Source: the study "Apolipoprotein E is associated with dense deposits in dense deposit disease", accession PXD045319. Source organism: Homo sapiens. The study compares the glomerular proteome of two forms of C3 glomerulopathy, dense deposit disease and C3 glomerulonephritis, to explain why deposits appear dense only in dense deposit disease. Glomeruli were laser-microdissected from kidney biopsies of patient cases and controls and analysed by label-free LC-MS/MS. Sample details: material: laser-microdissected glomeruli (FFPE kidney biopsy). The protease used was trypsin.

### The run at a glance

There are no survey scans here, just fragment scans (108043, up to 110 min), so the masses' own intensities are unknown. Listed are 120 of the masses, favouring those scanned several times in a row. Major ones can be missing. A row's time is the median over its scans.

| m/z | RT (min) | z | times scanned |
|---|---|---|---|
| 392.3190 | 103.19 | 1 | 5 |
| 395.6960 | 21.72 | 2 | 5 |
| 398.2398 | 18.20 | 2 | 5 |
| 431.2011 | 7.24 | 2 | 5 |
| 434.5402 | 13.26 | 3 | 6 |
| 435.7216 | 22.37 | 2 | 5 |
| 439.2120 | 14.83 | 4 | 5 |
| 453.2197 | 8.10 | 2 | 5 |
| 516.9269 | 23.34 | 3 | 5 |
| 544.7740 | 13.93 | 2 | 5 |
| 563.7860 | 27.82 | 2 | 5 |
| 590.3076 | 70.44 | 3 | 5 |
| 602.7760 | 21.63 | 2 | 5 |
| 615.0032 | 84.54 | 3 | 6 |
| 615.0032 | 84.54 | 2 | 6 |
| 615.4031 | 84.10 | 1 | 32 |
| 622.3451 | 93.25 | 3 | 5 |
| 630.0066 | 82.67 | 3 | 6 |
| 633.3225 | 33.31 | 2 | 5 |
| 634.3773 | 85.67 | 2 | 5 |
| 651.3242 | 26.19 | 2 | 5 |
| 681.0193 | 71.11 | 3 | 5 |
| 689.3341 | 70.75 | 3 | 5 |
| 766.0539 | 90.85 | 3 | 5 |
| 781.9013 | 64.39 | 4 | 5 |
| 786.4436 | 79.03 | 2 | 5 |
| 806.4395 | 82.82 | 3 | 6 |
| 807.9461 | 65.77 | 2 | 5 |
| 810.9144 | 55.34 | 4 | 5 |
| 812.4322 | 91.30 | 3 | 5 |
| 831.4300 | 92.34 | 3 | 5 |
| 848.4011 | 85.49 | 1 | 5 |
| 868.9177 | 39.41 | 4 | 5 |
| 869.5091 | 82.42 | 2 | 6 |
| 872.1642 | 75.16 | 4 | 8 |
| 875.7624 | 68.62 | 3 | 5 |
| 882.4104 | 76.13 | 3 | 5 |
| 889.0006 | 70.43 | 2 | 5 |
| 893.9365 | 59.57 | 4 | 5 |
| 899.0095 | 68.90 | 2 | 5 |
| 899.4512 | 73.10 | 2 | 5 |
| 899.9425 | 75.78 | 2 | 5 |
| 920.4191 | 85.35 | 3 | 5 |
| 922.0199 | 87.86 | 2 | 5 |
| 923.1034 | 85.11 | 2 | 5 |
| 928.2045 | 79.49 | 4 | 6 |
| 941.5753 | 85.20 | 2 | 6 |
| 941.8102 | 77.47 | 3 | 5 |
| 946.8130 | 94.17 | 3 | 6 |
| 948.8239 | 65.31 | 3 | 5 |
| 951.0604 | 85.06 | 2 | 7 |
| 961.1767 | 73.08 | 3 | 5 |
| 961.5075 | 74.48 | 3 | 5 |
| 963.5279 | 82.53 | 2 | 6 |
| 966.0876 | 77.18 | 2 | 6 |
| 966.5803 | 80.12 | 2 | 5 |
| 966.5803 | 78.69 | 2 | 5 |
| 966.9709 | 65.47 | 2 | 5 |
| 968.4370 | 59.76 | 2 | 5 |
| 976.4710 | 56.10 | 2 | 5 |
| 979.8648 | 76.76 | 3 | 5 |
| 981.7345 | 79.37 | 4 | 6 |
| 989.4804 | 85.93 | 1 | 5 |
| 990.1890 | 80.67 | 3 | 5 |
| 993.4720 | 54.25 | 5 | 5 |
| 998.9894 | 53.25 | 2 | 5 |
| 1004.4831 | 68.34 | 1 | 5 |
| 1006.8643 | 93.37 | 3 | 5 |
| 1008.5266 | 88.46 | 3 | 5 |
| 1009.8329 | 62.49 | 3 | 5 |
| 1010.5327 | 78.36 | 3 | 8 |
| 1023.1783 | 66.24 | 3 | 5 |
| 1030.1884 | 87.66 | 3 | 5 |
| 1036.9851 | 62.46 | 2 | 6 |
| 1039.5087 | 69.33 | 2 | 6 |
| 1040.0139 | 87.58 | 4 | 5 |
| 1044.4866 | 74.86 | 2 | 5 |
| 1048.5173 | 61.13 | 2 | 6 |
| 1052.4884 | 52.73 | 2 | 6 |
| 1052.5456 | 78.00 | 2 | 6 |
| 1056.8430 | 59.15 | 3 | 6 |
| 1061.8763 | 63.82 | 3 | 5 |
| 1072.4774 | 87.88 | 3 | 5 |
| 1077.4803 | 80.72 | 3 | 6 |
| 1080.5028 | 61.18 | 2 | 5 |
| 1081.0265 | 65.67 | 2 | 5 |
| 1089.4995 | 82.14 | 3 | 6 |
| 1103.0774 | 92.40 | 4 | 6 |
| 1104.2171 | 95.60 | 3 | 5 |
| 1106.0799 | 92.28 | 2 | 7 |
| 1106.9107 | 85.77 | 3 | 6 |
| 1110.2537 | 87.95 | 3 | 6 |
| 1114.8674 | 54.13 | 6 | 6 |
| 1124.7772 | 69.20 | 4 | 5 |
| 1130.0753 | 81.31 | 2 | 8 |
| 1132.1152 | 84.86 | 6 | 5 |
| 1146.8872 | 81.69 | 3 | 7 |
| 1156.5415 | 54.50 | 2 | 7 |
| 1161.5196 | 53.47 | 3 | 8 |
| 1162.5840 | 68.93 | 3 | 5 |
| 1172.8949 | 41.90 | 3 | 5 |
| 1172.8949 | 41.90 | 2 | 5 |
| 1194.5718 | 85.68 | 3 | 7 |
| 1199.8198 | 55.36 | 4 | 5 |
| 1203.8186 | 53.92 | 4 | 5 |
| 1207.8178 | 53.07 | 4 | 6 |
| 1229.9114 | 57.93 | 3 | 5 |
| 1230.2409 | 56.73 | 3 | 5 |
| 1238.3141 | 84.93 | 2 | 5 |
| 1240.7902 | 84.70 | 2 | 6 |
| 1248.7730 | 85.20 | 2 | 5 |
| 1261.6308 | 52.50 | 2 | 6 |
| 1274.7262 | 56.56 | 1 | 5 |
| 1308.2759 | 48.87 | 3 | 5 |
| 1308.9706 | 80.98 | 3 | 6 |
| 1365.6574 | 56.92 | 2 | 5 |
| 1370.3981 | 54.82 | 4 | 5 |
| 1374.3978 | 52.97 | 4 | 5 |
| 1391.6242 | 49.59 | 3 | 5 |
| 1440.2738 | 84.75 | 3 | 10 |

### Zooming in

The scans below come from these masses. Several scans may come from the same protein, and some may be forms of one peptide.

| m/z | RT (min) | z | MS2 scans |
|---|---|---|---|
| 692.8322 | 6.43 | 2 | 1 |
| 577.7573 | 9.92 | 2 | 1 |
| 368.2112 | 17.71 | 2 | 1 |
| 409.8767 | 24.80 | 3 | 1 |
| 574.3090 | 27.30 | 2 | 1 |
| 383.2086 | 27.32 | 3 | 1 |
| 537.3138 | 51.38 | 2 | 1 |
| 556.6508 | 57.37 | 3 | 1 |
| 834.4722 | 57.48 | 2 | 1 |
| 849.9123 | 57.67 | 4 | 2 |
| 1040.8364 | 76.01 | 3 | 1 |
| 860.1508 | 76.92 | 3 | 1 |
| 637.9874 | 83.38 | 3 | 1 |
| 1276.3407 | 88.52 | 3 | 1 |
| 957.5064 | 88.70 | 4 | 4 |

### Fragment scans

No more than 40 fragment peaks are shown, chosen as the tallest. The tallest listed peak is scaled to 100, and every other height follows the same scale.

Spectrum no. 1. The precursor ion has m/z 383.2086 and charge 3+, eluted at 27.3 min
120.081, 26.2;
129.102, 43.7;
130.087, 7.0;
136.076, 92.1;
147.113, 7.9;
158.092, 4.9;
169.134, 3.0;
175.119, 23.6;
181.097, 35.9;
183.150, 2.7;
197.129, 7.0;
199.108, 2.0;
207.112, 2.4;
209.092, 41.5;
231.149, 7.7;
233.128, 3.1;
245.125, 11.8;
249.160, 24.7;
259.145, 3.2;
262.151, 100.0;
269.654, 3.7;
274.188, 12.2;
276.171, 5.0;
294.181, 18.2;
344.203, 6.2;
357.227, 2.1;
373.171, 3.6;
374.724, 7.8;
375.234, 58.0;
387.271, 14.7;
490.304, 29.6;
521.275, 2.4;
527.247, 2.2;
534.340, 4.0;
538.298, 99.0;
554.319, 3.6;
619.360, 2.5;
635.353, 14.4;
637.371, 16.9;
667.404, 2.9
Annotation: y1 +R at 175.119, y2 +V at 274.188, y3 +I at 387.271, y4 +F at 534.340, b3 +DKE at 373.171, b5 +PG at 527.247, y1-NH3 at 158.092, immonium F at 120.081
First choice: DKEPGSFIVR (90%)
From: Tensin-3 (TNS3, Q68CZ2)

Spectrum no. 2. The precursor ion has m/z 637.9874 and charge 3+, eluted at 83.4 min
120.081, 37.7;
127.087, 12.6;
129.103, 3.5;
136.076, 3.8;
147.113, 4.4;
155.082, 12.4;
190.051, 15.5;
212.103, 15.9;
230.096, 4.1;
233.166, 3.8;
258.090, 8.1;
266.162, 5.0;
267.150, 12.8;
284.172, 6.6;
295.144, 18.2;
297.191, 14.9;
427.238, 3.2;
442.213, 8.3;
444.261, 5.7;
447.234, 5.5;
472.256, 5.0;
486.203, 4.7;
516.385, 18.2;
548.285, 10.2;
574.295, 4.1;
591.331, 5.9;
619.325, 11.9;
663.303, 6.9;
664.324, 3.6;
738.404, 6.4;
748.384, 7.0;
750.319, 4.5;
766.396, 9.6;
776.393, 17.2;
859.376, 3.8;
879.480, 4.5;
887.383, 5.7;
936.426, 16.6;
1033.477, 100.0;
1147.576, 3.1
Annotation: y1 +K at 147.113, y2 +H at 284.172, y3 +Y at 447.234, y4 +T at 548.285, y5 +D at 663.303, y6 +L at 776.393, y7 +C[Carbamidomethyl] at 936.426, y8 +P at 1033.477, b2 +GP at 155.082, b3 +G at 212.103, b5 +LF at 472.256, b6 +F at 619.325, b7 +F at 766.396, b8 +L at 879.480, y1-H2O at 129.103, y2-H2O at 266.162, y2-NH3 at 267.150, b7-H2O at 748.384, a2 at 127.087, a5 at 444.261, a6 at 591.331, a7 at 738.404, internal PC[Carbamidomethyl]-CO at 230.096, internal PC[Carbamidomethyl] at 258.090, internal FF at 295.144, internal FFF at 442.213, internal PC[Carbamidomethyl]LD at 486.203, internal PC[Carbamidomethyl]LDTY at 750.319, immonium F at 120.081, immonium Y at 136.076
First choice: GPGLFFFLPC[Carbamidomethyl]LDTYHK (99%)
From: Podocin (NPHS2, Q9NP85)

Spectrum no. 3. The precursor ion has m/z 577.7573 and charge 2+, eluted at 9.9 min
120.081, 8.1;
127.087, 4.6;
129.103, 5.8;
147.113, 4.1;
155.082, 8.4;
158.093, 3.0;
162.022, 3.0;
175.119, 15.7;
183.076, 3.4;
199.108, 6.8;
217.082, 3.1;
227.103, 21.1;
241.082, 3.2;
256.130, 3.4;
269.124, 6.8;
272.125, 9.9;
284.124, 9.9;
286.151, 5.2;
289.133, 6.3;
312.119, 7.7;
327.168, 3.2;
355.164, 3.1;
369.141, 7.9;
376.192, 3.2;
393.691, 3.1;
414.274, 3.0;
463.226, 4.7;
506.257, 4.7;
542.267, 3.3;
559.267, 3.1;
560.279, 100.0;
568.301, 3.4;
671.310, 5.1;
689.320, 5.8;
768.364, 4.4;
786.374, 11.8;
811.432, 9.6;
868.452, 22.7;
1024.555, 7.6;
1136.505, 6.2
Annotation: y1 +R at 175.119, y4 +GSG at 376.192, y5 +S at 463.226, y6 +P at 560.279, y7 +E at 689.320, y8 +P at 786.374, y8(2+) at 393.691, b2 +[Gln->pyro-Glu]-QE at 241.082, b3 +A at 312.119, b4 +G at 369.141, y1-NH3 at 158.093, y6-H2O at 542.267, y7-H2O at 671.310, y8-H2O at 768.364, a3 at 284.124, internal GP-CO at 127.087, internal GP at 155.082, internal PE-CO at 199.108, internal PE at 227.103, internal EAGP at 355.164
First choice: [Gln->pyro-Glu]-QEAGPEPSGSGR (99%)
From: Podocin (NPHS2, Q9NP85)

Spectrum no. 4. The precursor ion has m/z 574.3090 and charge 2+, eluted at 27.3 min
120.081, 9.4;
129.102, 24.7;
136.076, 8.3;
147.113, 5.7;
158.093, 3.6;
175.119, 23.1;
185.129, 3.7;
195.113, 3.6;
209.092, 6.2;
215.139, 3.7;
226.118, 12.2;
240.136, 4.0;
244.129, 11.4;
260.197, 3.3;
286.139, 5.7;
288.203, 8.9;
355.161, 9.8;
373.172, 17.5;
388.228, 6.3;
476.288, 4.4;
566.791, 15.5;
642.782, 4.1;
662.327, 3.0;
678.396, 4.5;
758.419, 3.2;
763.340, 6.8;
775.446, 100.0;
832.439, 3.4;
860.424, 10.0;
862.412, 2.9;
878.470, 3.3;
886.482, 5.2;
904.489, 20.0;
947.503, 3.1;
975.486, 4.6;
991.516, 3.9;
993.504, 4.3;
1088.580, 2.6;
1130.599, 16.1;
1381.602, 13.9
Annotation: y1 +R at 175.119, y6 at 678.396, y7 +P at 775.446, y7(2+) at 388.228, y8 +E at 904.489, b2 +DK at 244.129, b3 +E at 373.172, y1-NH3 at 158.093, y7-NH3 at 758.419, y8-H2O at 886.482, b2-H2O at 226.118, b3-H2O at 355.161, immonium F at 120.081
First choice: DKEPGSFIVR (90%)
From: Tensin-3 (TNS3, Q68CZ2)
Another precursor seems to contribute: RDSFQEVLR, 2+, precursor 575.30. Ions: y2 at 288.203, b6 at 763.340, b7 at 862.412, y7 at 878.470, b8 at 975.486, y8 at 993.504

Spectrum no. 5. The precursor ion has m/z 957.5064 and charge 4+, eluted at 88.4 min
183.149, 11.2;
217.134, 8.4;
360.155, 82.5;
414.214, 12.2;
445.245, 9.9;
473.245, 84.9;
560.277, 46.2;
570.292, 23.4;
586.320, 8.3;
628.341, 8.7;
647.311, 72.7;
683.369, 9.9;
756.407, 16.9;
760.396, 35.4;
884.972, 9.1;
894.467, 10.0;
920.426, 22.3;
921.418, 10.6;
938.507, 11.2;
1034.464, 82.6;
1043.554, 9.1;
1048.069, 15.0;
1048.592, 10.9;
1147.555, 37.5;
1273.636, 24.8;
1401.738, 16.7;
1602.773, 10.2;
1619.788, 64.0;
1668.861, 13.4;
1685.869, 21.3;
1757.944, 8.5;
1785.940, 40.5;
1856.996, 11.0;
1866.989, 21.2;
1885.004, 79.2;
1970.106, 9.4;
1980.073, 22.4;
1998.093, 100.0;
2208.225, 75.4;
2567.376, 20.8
Annotation: y4 at 473.245, y5 +S at 560.277, y6 +S at 647.311, y7 +L at 760.396, y8 +C[Carbamidomethyl] at 920.426, y9 +N at 1034.464, y10 +L at 1147.555, y14 at 1619.788, b3 +YLH at 414.214, b5 +TL at 628.341, b6 +Q at 756.407, b9 +SLS at 1043.554, b11 +TE at 1273.636, b12 +K at 1401.738, b16 at 1785.940, b17 +V at 1885.004, b18 +L at 1998.093, b19(2+) +P at 1048.069, b20 +L at 2208.225, b23 +PFD at 2567.376, y14-NH3 at 1602.773, b8-H2O at 938.507, b15-H2O at 1668.861, b17-H2O at 1866.989, b18-H2O at 1980.073, a16 at 1757.944, a18 at 1970.106, internal PFD at 360.155, internal PLPFD at 570.292, internal PFDLL at 586.320
First choice: YLHTLQSLSTEKPSTVVLPLPFDLLNC[Carbamidomethyl]LSSPSNR (99%)
From: Podocin (NPHS2, Q9NP85)

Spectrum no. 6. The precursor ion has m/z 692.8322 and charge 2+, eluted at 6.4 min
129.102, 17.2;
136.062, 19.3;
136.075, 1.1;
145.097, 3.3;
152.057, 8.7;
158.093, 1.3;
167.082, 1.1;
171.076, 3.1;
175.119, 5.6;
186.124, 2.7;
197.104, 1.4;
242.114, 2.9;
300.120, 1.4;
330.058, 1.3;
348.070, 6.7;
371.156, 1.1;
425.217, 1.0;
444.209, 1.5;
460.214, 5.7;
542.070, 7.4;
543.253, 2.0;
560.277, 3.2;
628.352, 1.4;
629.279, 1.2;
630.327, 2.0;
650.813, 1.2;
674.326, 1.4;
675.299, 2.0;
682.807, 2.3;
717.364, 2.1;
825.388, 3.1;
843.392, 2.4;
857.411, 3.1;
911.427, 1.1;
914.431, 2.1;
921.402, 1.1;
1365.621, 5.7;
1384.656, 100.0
Annotation: y1 +R at 175.119, y6 at 560.277, y9 +GPE at 843.392, y10 +A at 914.431, b8 at 825.388, y1-NH3 at 158.093, y6-NH3 at 543.253, b2-NH3 at 197.104, parent at 1384.656
First choice: GRQEAGPEPSGSGR (90%)
From: Podocin (NPHS2, Q9NP85)

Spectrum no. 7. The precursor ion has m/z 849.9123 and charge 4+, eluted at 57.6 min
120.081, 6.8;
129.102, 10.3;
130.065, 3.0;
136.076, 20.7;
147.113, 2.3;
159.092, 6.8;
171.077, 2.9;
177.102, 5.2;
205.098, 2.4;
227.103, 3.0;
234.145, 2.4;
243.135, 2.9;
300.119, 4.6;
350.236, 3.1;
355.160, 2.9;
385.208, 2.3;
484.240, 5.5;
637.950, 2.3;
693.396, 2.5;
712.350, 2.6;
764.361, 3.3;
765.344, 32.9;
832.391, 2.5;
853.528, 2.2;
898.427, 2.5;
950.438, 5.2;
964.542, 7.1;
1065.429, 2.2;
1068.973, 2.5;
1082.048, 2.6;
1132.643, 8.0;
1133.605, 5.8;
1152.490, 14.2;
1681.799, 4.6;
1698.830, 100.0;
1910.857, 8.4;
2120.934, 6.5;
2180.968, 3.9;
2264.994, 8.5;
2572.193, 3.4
Annotation: y1 +K at 147.113, y2 +S at 234.145, y6 at 693.396, y9 +SAI at 964.542, y11 +PA at 1132.643, b16(2+) at 898.427, b17 +D at 1910.857, b19(2+) +PE at 1068.973, b20 +Q at 2264.994, y1-H2O at 129.102, b2-H2O(2+) at 120.081, parent(2+) at 1698.830
First choice: KQGSATDNVC[Carbamidomethyl]HLFAEHDPEQPASAIVNFVSK (90%)
From: Tensin-3 (TNS3, Q68CZ2)

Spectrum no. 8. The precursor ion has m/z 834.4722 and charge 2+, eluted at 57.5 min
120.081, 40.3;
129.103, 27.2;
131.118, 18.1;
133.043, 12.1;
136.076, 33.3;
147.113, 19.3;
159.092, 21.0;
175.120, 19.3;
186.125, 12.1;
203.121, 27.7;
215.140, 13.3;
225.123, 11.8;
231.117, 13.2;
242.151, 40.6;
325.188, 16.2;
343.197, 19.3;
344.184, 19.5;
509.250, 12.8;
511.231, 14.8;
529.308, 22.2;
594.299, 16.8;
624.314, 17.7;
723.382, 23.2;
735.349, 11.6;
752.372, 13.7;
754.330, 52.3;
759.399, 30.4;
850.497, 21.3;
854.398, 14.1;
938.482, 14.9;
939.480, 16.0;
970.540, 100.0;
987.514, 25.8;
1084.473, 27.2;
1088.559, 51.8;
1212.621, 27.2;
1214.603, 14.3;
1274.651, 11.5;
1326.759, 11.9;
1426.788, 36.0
Annotation: y1 +K at 147.113, y8 at 970.540, y12 at 1426.788, b2 +LQ at 242.151, b3 +T at 343.197, y1-H2O at 129.103, b2-NH3 at 225.123, b3-H2O at 325.188, internal TLE at 344.184, internal PFHE at 511.231, internal PFHEI at 624.314, internal PFHEIV at 723.382, immonium F at 120.081
First choice: LQTLEIPFHEIVTK (90%)
From: Podocin (NPHS2, Q9NP85)
Another precursor seems to contribute: MVYWTDITEPSIGR, 2+, precursor 834.41. Ions: y1 at 175.120, b2 at 231.117, y5 at 529.308, y7 at 759.399, y9 at 987.514, y10 at 1088.559

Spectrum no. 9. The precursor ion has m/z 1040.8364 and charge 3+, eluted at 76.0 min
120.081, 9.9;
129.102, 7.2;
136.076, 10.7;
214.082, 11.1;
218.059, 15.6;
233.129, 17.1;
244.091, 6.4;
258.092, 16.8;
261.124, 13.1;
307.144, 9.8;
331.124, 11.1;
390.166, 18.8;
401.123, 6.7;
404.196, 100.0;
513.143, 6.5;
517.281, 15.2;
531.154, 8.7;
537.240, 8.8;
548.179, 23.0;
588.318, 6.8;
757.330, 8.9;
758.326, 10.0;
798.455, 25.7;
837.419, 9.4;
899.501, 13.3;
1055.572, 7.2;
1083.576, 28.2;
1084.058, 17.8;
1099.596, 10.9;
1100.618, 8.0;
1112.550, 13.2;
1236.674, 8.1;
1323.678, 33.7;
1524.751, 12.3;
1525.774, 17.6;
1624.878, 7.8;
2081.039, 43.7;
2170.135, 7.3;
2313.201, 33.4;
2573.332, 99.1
Annotation: y2 +C[Carbamidomethyl]K at 307.144, y3 +P at 404.196, y4 +L at 517.281, y5 +A at 588.318, y7 +PL at 798.455, y8 +T at 899.501, y11 +HSI at 1236.674, y13 +C[Carbamidomethyl]Q at 1524.751, y20(2+) at 1083.576, y21 +F at 2313.201, y23 +PY at 2573.332, b2 +GC[Carbamidomethyl] at 218.059, b5 +SNE at 548.179, y1-H2O at 129.102, b4-H2O at 401.123, b5-NH3 at 531.154, internal PY-CO at 233.129, internal NE at 244.091, internal PC[Carbamidomethyl] at 258.092, internal PY at 261.124, internal SNE at 331.124, internal EPY at 390.166, immonium F at 120.081, immonium Y at 136.076
First choice: GC[Carbamidomethyl]SNEPYFGSLTALVC[Carbamidomethyl]QHSITPLALPC[Carbamidomethyl]K (90%)
From: Tensin-3 (TNS3, Q68CZ2)

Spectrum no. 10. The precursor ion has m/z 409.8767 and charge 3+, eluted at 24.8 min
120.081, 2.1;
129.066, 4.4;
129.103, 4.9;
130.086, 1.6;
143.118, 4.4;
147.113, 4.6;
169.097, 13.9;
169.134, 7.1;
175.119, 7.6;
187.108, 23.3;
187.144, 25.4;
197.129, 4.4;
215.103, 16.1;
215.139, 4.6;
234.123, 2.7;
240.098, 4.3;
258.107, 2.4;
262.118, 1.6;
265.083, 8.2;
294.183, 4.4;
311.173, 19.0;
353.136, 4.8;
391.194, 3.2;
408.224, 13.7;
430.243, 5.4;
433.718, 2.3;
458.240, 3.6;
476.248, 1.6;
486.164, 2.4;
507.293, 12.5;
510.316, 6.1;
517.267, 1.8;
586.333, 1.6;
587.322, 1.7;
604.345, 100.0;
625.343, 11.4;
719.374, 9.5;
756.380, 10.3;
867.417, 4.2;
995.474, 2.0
Annotation: y1 +R at 175.119, y4 +VVH at 510.316, y5 +D at 625.343, y6 +M at 756.380, b2 +TL at 215.139, y7-NH3 at 867.417, y7-H2O(2+) at 433.718, y8-H2O at 995.474, b2-H2O at 197.129, a2 at 187.144
First choice: TLEQMDVVHR (99%)
From: Dipeptidase 1 (DPEP1, P16444)

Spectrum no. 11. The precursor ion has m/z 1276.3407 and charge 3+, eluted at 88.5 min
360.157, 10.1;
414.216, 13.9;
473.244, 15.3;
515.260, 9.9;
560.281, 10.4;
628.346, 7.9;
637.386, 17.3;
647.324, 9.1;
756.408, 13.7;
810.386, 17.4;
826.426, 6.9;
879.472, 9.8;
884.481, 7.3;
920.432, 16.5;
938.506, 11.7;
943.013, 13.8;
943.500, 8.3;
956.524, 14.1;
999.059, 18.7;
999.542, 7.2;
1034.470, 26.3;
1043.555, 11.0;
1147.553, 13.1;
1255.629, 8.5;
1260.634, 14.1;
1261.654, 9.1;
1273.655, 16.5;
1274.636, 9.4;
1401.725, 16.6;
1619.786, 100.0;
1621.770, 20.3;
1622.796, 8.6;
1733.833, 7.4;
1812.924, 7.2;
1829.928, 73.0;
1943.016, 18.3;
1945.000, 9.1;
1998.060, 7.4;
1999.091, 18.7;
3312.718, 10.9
Same neutral mass as scan 5, in a different charge state and at about the same time. The peaks in common include that scan's b18, y4, y5, y6, y8, y9, y10 and y14.
Annotation: y4 at 473.244, y5 +S at 560.281, y6 +S at 647.324, y8 +C[Carbamidomethyl]L at 920.432, y9 +N at 1034.470, y10 +L at 1147.553, y11 +L at 1260.634, y14 +PFD at 1619.786, y14(2+) at 810.386, y16 +PL at 1829.928, y17 +L at 1943.016, y30 at 3312.718, b3 +YLH at 414.216, b4 +T at 515.260, b5 +L at 628.346, b6 +Q at 756.408, b8 +SL at 956.524, b9 +S at 1043.555, b11 +TE at 1273.655, b12 +K at 1401.725, b17(2+) at 943.013, b18 +L at 1998.060, b18(2+) at 999.542, y16-NH3 at 1812.924, b7-NH3 at 826.426, b8-H2O at 938.506, b11-H2O at 1255.629, b16-H2O(2+) at 884.481, internal PFD at 360.157
First choice: YLHTLQSLSTEKPSTVVLPLPFDLLNC[Carbamidomethyl]LSSPSNR (99%)
From: Podocin (NPHS2, Q9NP85)

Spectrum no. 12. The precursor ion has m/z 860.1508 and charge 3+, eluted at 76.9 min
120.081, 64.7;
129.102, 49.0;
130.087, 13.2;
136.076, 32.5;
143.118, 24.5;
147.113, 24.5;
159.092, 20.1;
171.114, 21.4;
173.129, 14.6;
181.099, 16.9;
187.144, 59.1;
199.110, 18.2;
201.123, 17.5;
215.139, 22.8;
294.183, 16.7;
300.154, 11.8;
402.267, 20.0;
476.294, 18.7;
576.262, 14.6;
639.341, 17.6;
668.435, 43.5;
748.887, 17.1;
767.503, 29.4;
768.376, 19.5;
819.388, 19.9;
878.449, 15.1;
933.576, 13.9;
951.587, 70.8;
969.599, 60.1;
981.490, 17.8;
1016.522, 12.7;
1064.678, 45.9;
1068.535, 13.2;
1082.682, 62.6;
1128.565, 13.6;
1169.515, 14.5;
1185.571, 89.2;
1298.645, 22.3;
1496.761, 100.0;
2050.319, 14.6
Annotation: y1 +K at 147.113, y5 at 639.341, y6 +E at 768.376, y8 +NV at 981.490, y9 +F at 1128.565, y10 +G at 1185.571, y11 +I at 1298.645, y13 +PT at 1496.761, y13(2+) at 748.887, b6 at 668.435, b7 +V at 767.503, b9 +TT at 969.599, b10 +I at 1082.682, y1-H2O at 129.102, y1-NH3 at 130.087, b9-H2O at 951.587, b9-H2O(2+) at 476.294, b10-H2O at 1064.678, internal LG-CO at 143.118, internal LG at 171.114, internal VT-CO at 173.129, internal PT-H2O at 181.099, internal TI-CO at 187.144, internal PT at 199.110, internal VT at 201.123, internal TI at 215.139, internal LGE at 300.154, immonium F at 120.081, immonium Y at 136.076
First choice: LK[Methyl]LGEIVTTIPTIGFNVETVEYK (65%); or LKLGE[Methyl]IVTTIPTIGFNVETVEYK (20%)
From: ADP-ribosylation factor 1 (ARF1, P84077) (or a close relative)

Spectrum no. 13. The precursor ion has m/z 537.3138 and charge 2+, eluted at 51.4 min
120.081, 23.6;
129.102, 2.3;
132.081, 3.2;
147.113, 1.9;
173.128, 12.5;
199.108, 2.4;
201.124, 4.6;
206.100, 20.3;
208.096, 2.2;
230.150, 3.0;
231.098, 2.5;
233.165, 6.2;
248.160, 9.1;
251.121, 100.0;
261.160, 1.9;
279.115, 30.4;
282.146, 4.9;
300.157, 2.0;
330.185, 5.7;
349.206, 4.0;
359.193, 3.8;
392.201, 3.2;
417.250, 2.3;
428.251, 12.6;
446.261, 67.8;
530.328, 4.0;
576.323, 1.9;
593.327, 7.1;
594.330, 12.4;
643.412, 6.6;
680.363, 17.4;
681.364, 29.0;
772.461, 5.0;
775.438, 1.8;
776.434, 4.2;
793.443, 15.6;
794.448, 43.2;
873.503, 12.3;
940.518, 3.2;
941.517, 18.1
Annotation: y3 +LER at 417.250, y4 +L at 530.328, y5 +I at 643.412, y6 +E at 772.461, y7 +T at 873.503, b2 +SL at 201.124, y7-H2O(2+) at 428.251, a2 at 173.128
First choice: SLTEILLER (90%)
From: Podocin (NPHS2, Q9NP85)
Another precursor seems to contribute: MFLSFPTTK, 2+, precursor 536.28. Ions: y1 at 147.113, y2 at 248.160, b2 at 279.115, y3 at 349.206, b3 at 392.201, y4 at 446.261, y5 at 593.327, y6 at 680.363, y7 at 793.443, y8 at 940.518

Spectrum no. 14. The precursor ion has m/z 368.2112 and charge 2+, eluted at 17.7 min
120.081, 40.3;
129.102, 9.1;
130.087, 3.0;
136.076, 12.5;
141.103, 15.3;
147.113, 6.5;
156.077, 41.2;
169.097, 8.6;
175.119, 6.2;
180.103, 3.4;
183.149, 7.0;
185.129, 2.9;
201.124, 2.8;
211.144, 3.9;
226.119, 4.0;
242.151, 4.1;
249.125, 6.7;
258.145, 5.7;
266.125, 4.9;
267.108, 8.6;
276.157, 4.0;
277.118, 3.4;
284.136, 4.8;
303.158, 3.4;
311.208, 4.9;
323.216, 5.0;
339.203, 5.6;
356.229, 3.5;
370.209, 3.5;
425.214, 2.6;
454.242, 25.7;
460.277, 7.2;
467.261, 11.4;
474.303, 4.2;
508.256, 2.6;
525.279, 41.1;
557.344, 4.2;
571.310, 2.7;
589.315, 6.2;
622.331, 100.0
Annotation: y1 +H at 156.077, y2 +Q at 284.136, y4 +GL at 454.242, y5 +A at 525.279, y6 +P at 622.331, b2 +LP at 211.144, b4 +AG at 339.203, y2-H2O at 266.125, y2-NH3 at 267.108, y5-NH3 at 508.256, y6-NH3(2+) at 303.158, a2 at 183.149, a4 at 311.208, internal PA-CO at 141.103, internal PA at 169.097, internal PAG at 226.119, internal LQ at 242.151, internal AGLQ at 370.209, internal PAGLQ at 467.261
First choice: LPAGLQH (99%)
From: Podocin (NPHS2, Q9NP85)

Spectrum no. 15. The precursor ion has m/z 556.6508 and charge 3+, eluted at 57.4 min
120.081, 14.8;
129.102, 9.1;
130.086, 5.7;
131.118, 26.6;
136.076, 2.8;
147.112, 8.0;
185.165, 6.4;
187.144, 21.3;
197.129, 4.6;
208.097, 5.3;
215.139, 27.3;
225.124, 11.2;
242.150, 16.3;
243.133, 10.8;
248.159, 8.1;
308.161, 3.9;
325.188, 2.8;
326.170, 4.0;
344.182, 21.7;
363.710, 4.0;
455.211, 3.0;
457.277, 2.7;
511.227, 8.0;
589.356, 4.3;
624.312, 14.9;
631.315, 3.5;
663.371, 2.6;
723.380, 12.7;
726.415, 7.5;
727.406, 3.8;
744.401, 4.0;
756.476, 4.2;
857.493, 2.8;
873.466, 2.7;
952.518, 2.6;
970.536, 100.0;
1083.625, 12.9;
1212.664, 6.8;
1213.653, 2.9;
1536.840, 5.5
The same neutral mass as scan 8, in a different charge state and at about the same time. Shared peaks include that scan's b2, y1 and y8.
Annotation: y1 +K at 147.112, y2 +T at 248.159, y5 +EIV at 589.356, y6 +H at 726.415, y6(2+) at 363.710, y8 +PF at 970.536, y9 +I at 1083.625, y10 +E at 1212.664, y11(2+) +L at 663.371, b2 +LQ at 242.150, y1-H2O at 129.102, y1-NH3 at 130.086, y8-H2O at 952.518, y13-H2O at 1536.840, b2-NH3 at 225.124, b3-H2O at 325.188, b3-NH3 at 326.170, internal TL-CO at 187.144, internal TL-H2O at 197.129, internal TL at 215.139, internal LE at 243.133, internal TLE at 344.182, internal PFHE at 511.227, internal PFHEI at 624.312, internal PFHEIV at 723.380, immonium F at 120.081
First choice: LQTLEIPFHEIVTK (99%)
From: Podocin (NPHS2, Q9NP85)

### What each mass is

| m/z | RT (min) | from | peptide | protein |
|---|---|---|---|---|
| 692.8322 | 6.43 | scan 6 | GRQEAGPEPSGSGR | NPHS2 |
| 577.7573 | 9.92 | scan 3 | [Gln->pyro-Glu]-QEAGPEPSGSGR | NPHS2 |
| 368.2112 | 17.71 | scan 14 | LPAGLQH | NPHS2 |
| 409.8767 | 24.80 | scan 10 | TLEQMDVVHR | DPEP1 |
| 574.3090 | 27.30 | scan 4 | DKEPGSFIVR | TNS3 |
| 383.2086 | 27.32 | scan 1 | DKEPGSFIVR | TNS3 |
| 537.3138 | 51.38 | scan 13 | SLTEILLER | NPHS2 |
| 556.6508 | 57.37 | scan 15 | LQTLEIPFHEIVTK | NPHS2 |
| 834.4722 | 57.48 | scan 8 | LQTLEIPFHEIVTK | NPHS2 |
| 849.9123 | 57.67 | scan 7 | KQGSATDNVC[Carbamidomethyl]HLFAEHDPEQPASAIVNFVSK | TNS3 |
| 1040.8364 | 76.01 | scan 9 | GC[Carbamidomethyl]SNEPYFGSLTALVC[Carbamidomethyl]QHSITPLALPC[Carbamidomethyl]K | TNS3 |
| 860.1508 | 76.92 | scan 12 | LK[Methyl]LGEIVTTIPTIGFNVETVEYK (site uncertain) | ARF1 (or a close relative) |
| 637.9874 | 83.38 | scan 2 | GPGLFFFLPC[Carbamidomethyl]LDTYHK | NPHS2 |
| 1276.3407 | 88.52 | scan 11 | YLHTLQSLSTEKPSTVVLPLPFDLLNC[Carbamidomethyl]LSSPSNR | NPHS2 |
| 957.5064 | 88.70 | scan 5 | YLHTLQSLSTEKPSTVVLPLPFDLLNC[Carbamidomethyl]LSSPSNR | NPHS2 |

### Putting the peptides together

- Scans 1, 4, 7 and 9: 3 peptides of Tensin-3 (TNS3, Q68CZ2). These scans cover residues 1188-1197, 1250-1277 and 1406-1436 of its 1445 residues.
- Scans 2, 3, 5, 6, 8, 11, 13, 14 and 15: 7 peptides of Podocin (NPHS2, Q9NP85). These scans cover residues 37-50, 149-164, 169-182, 230-238, 270-276 and 323-356 of its 383 residues.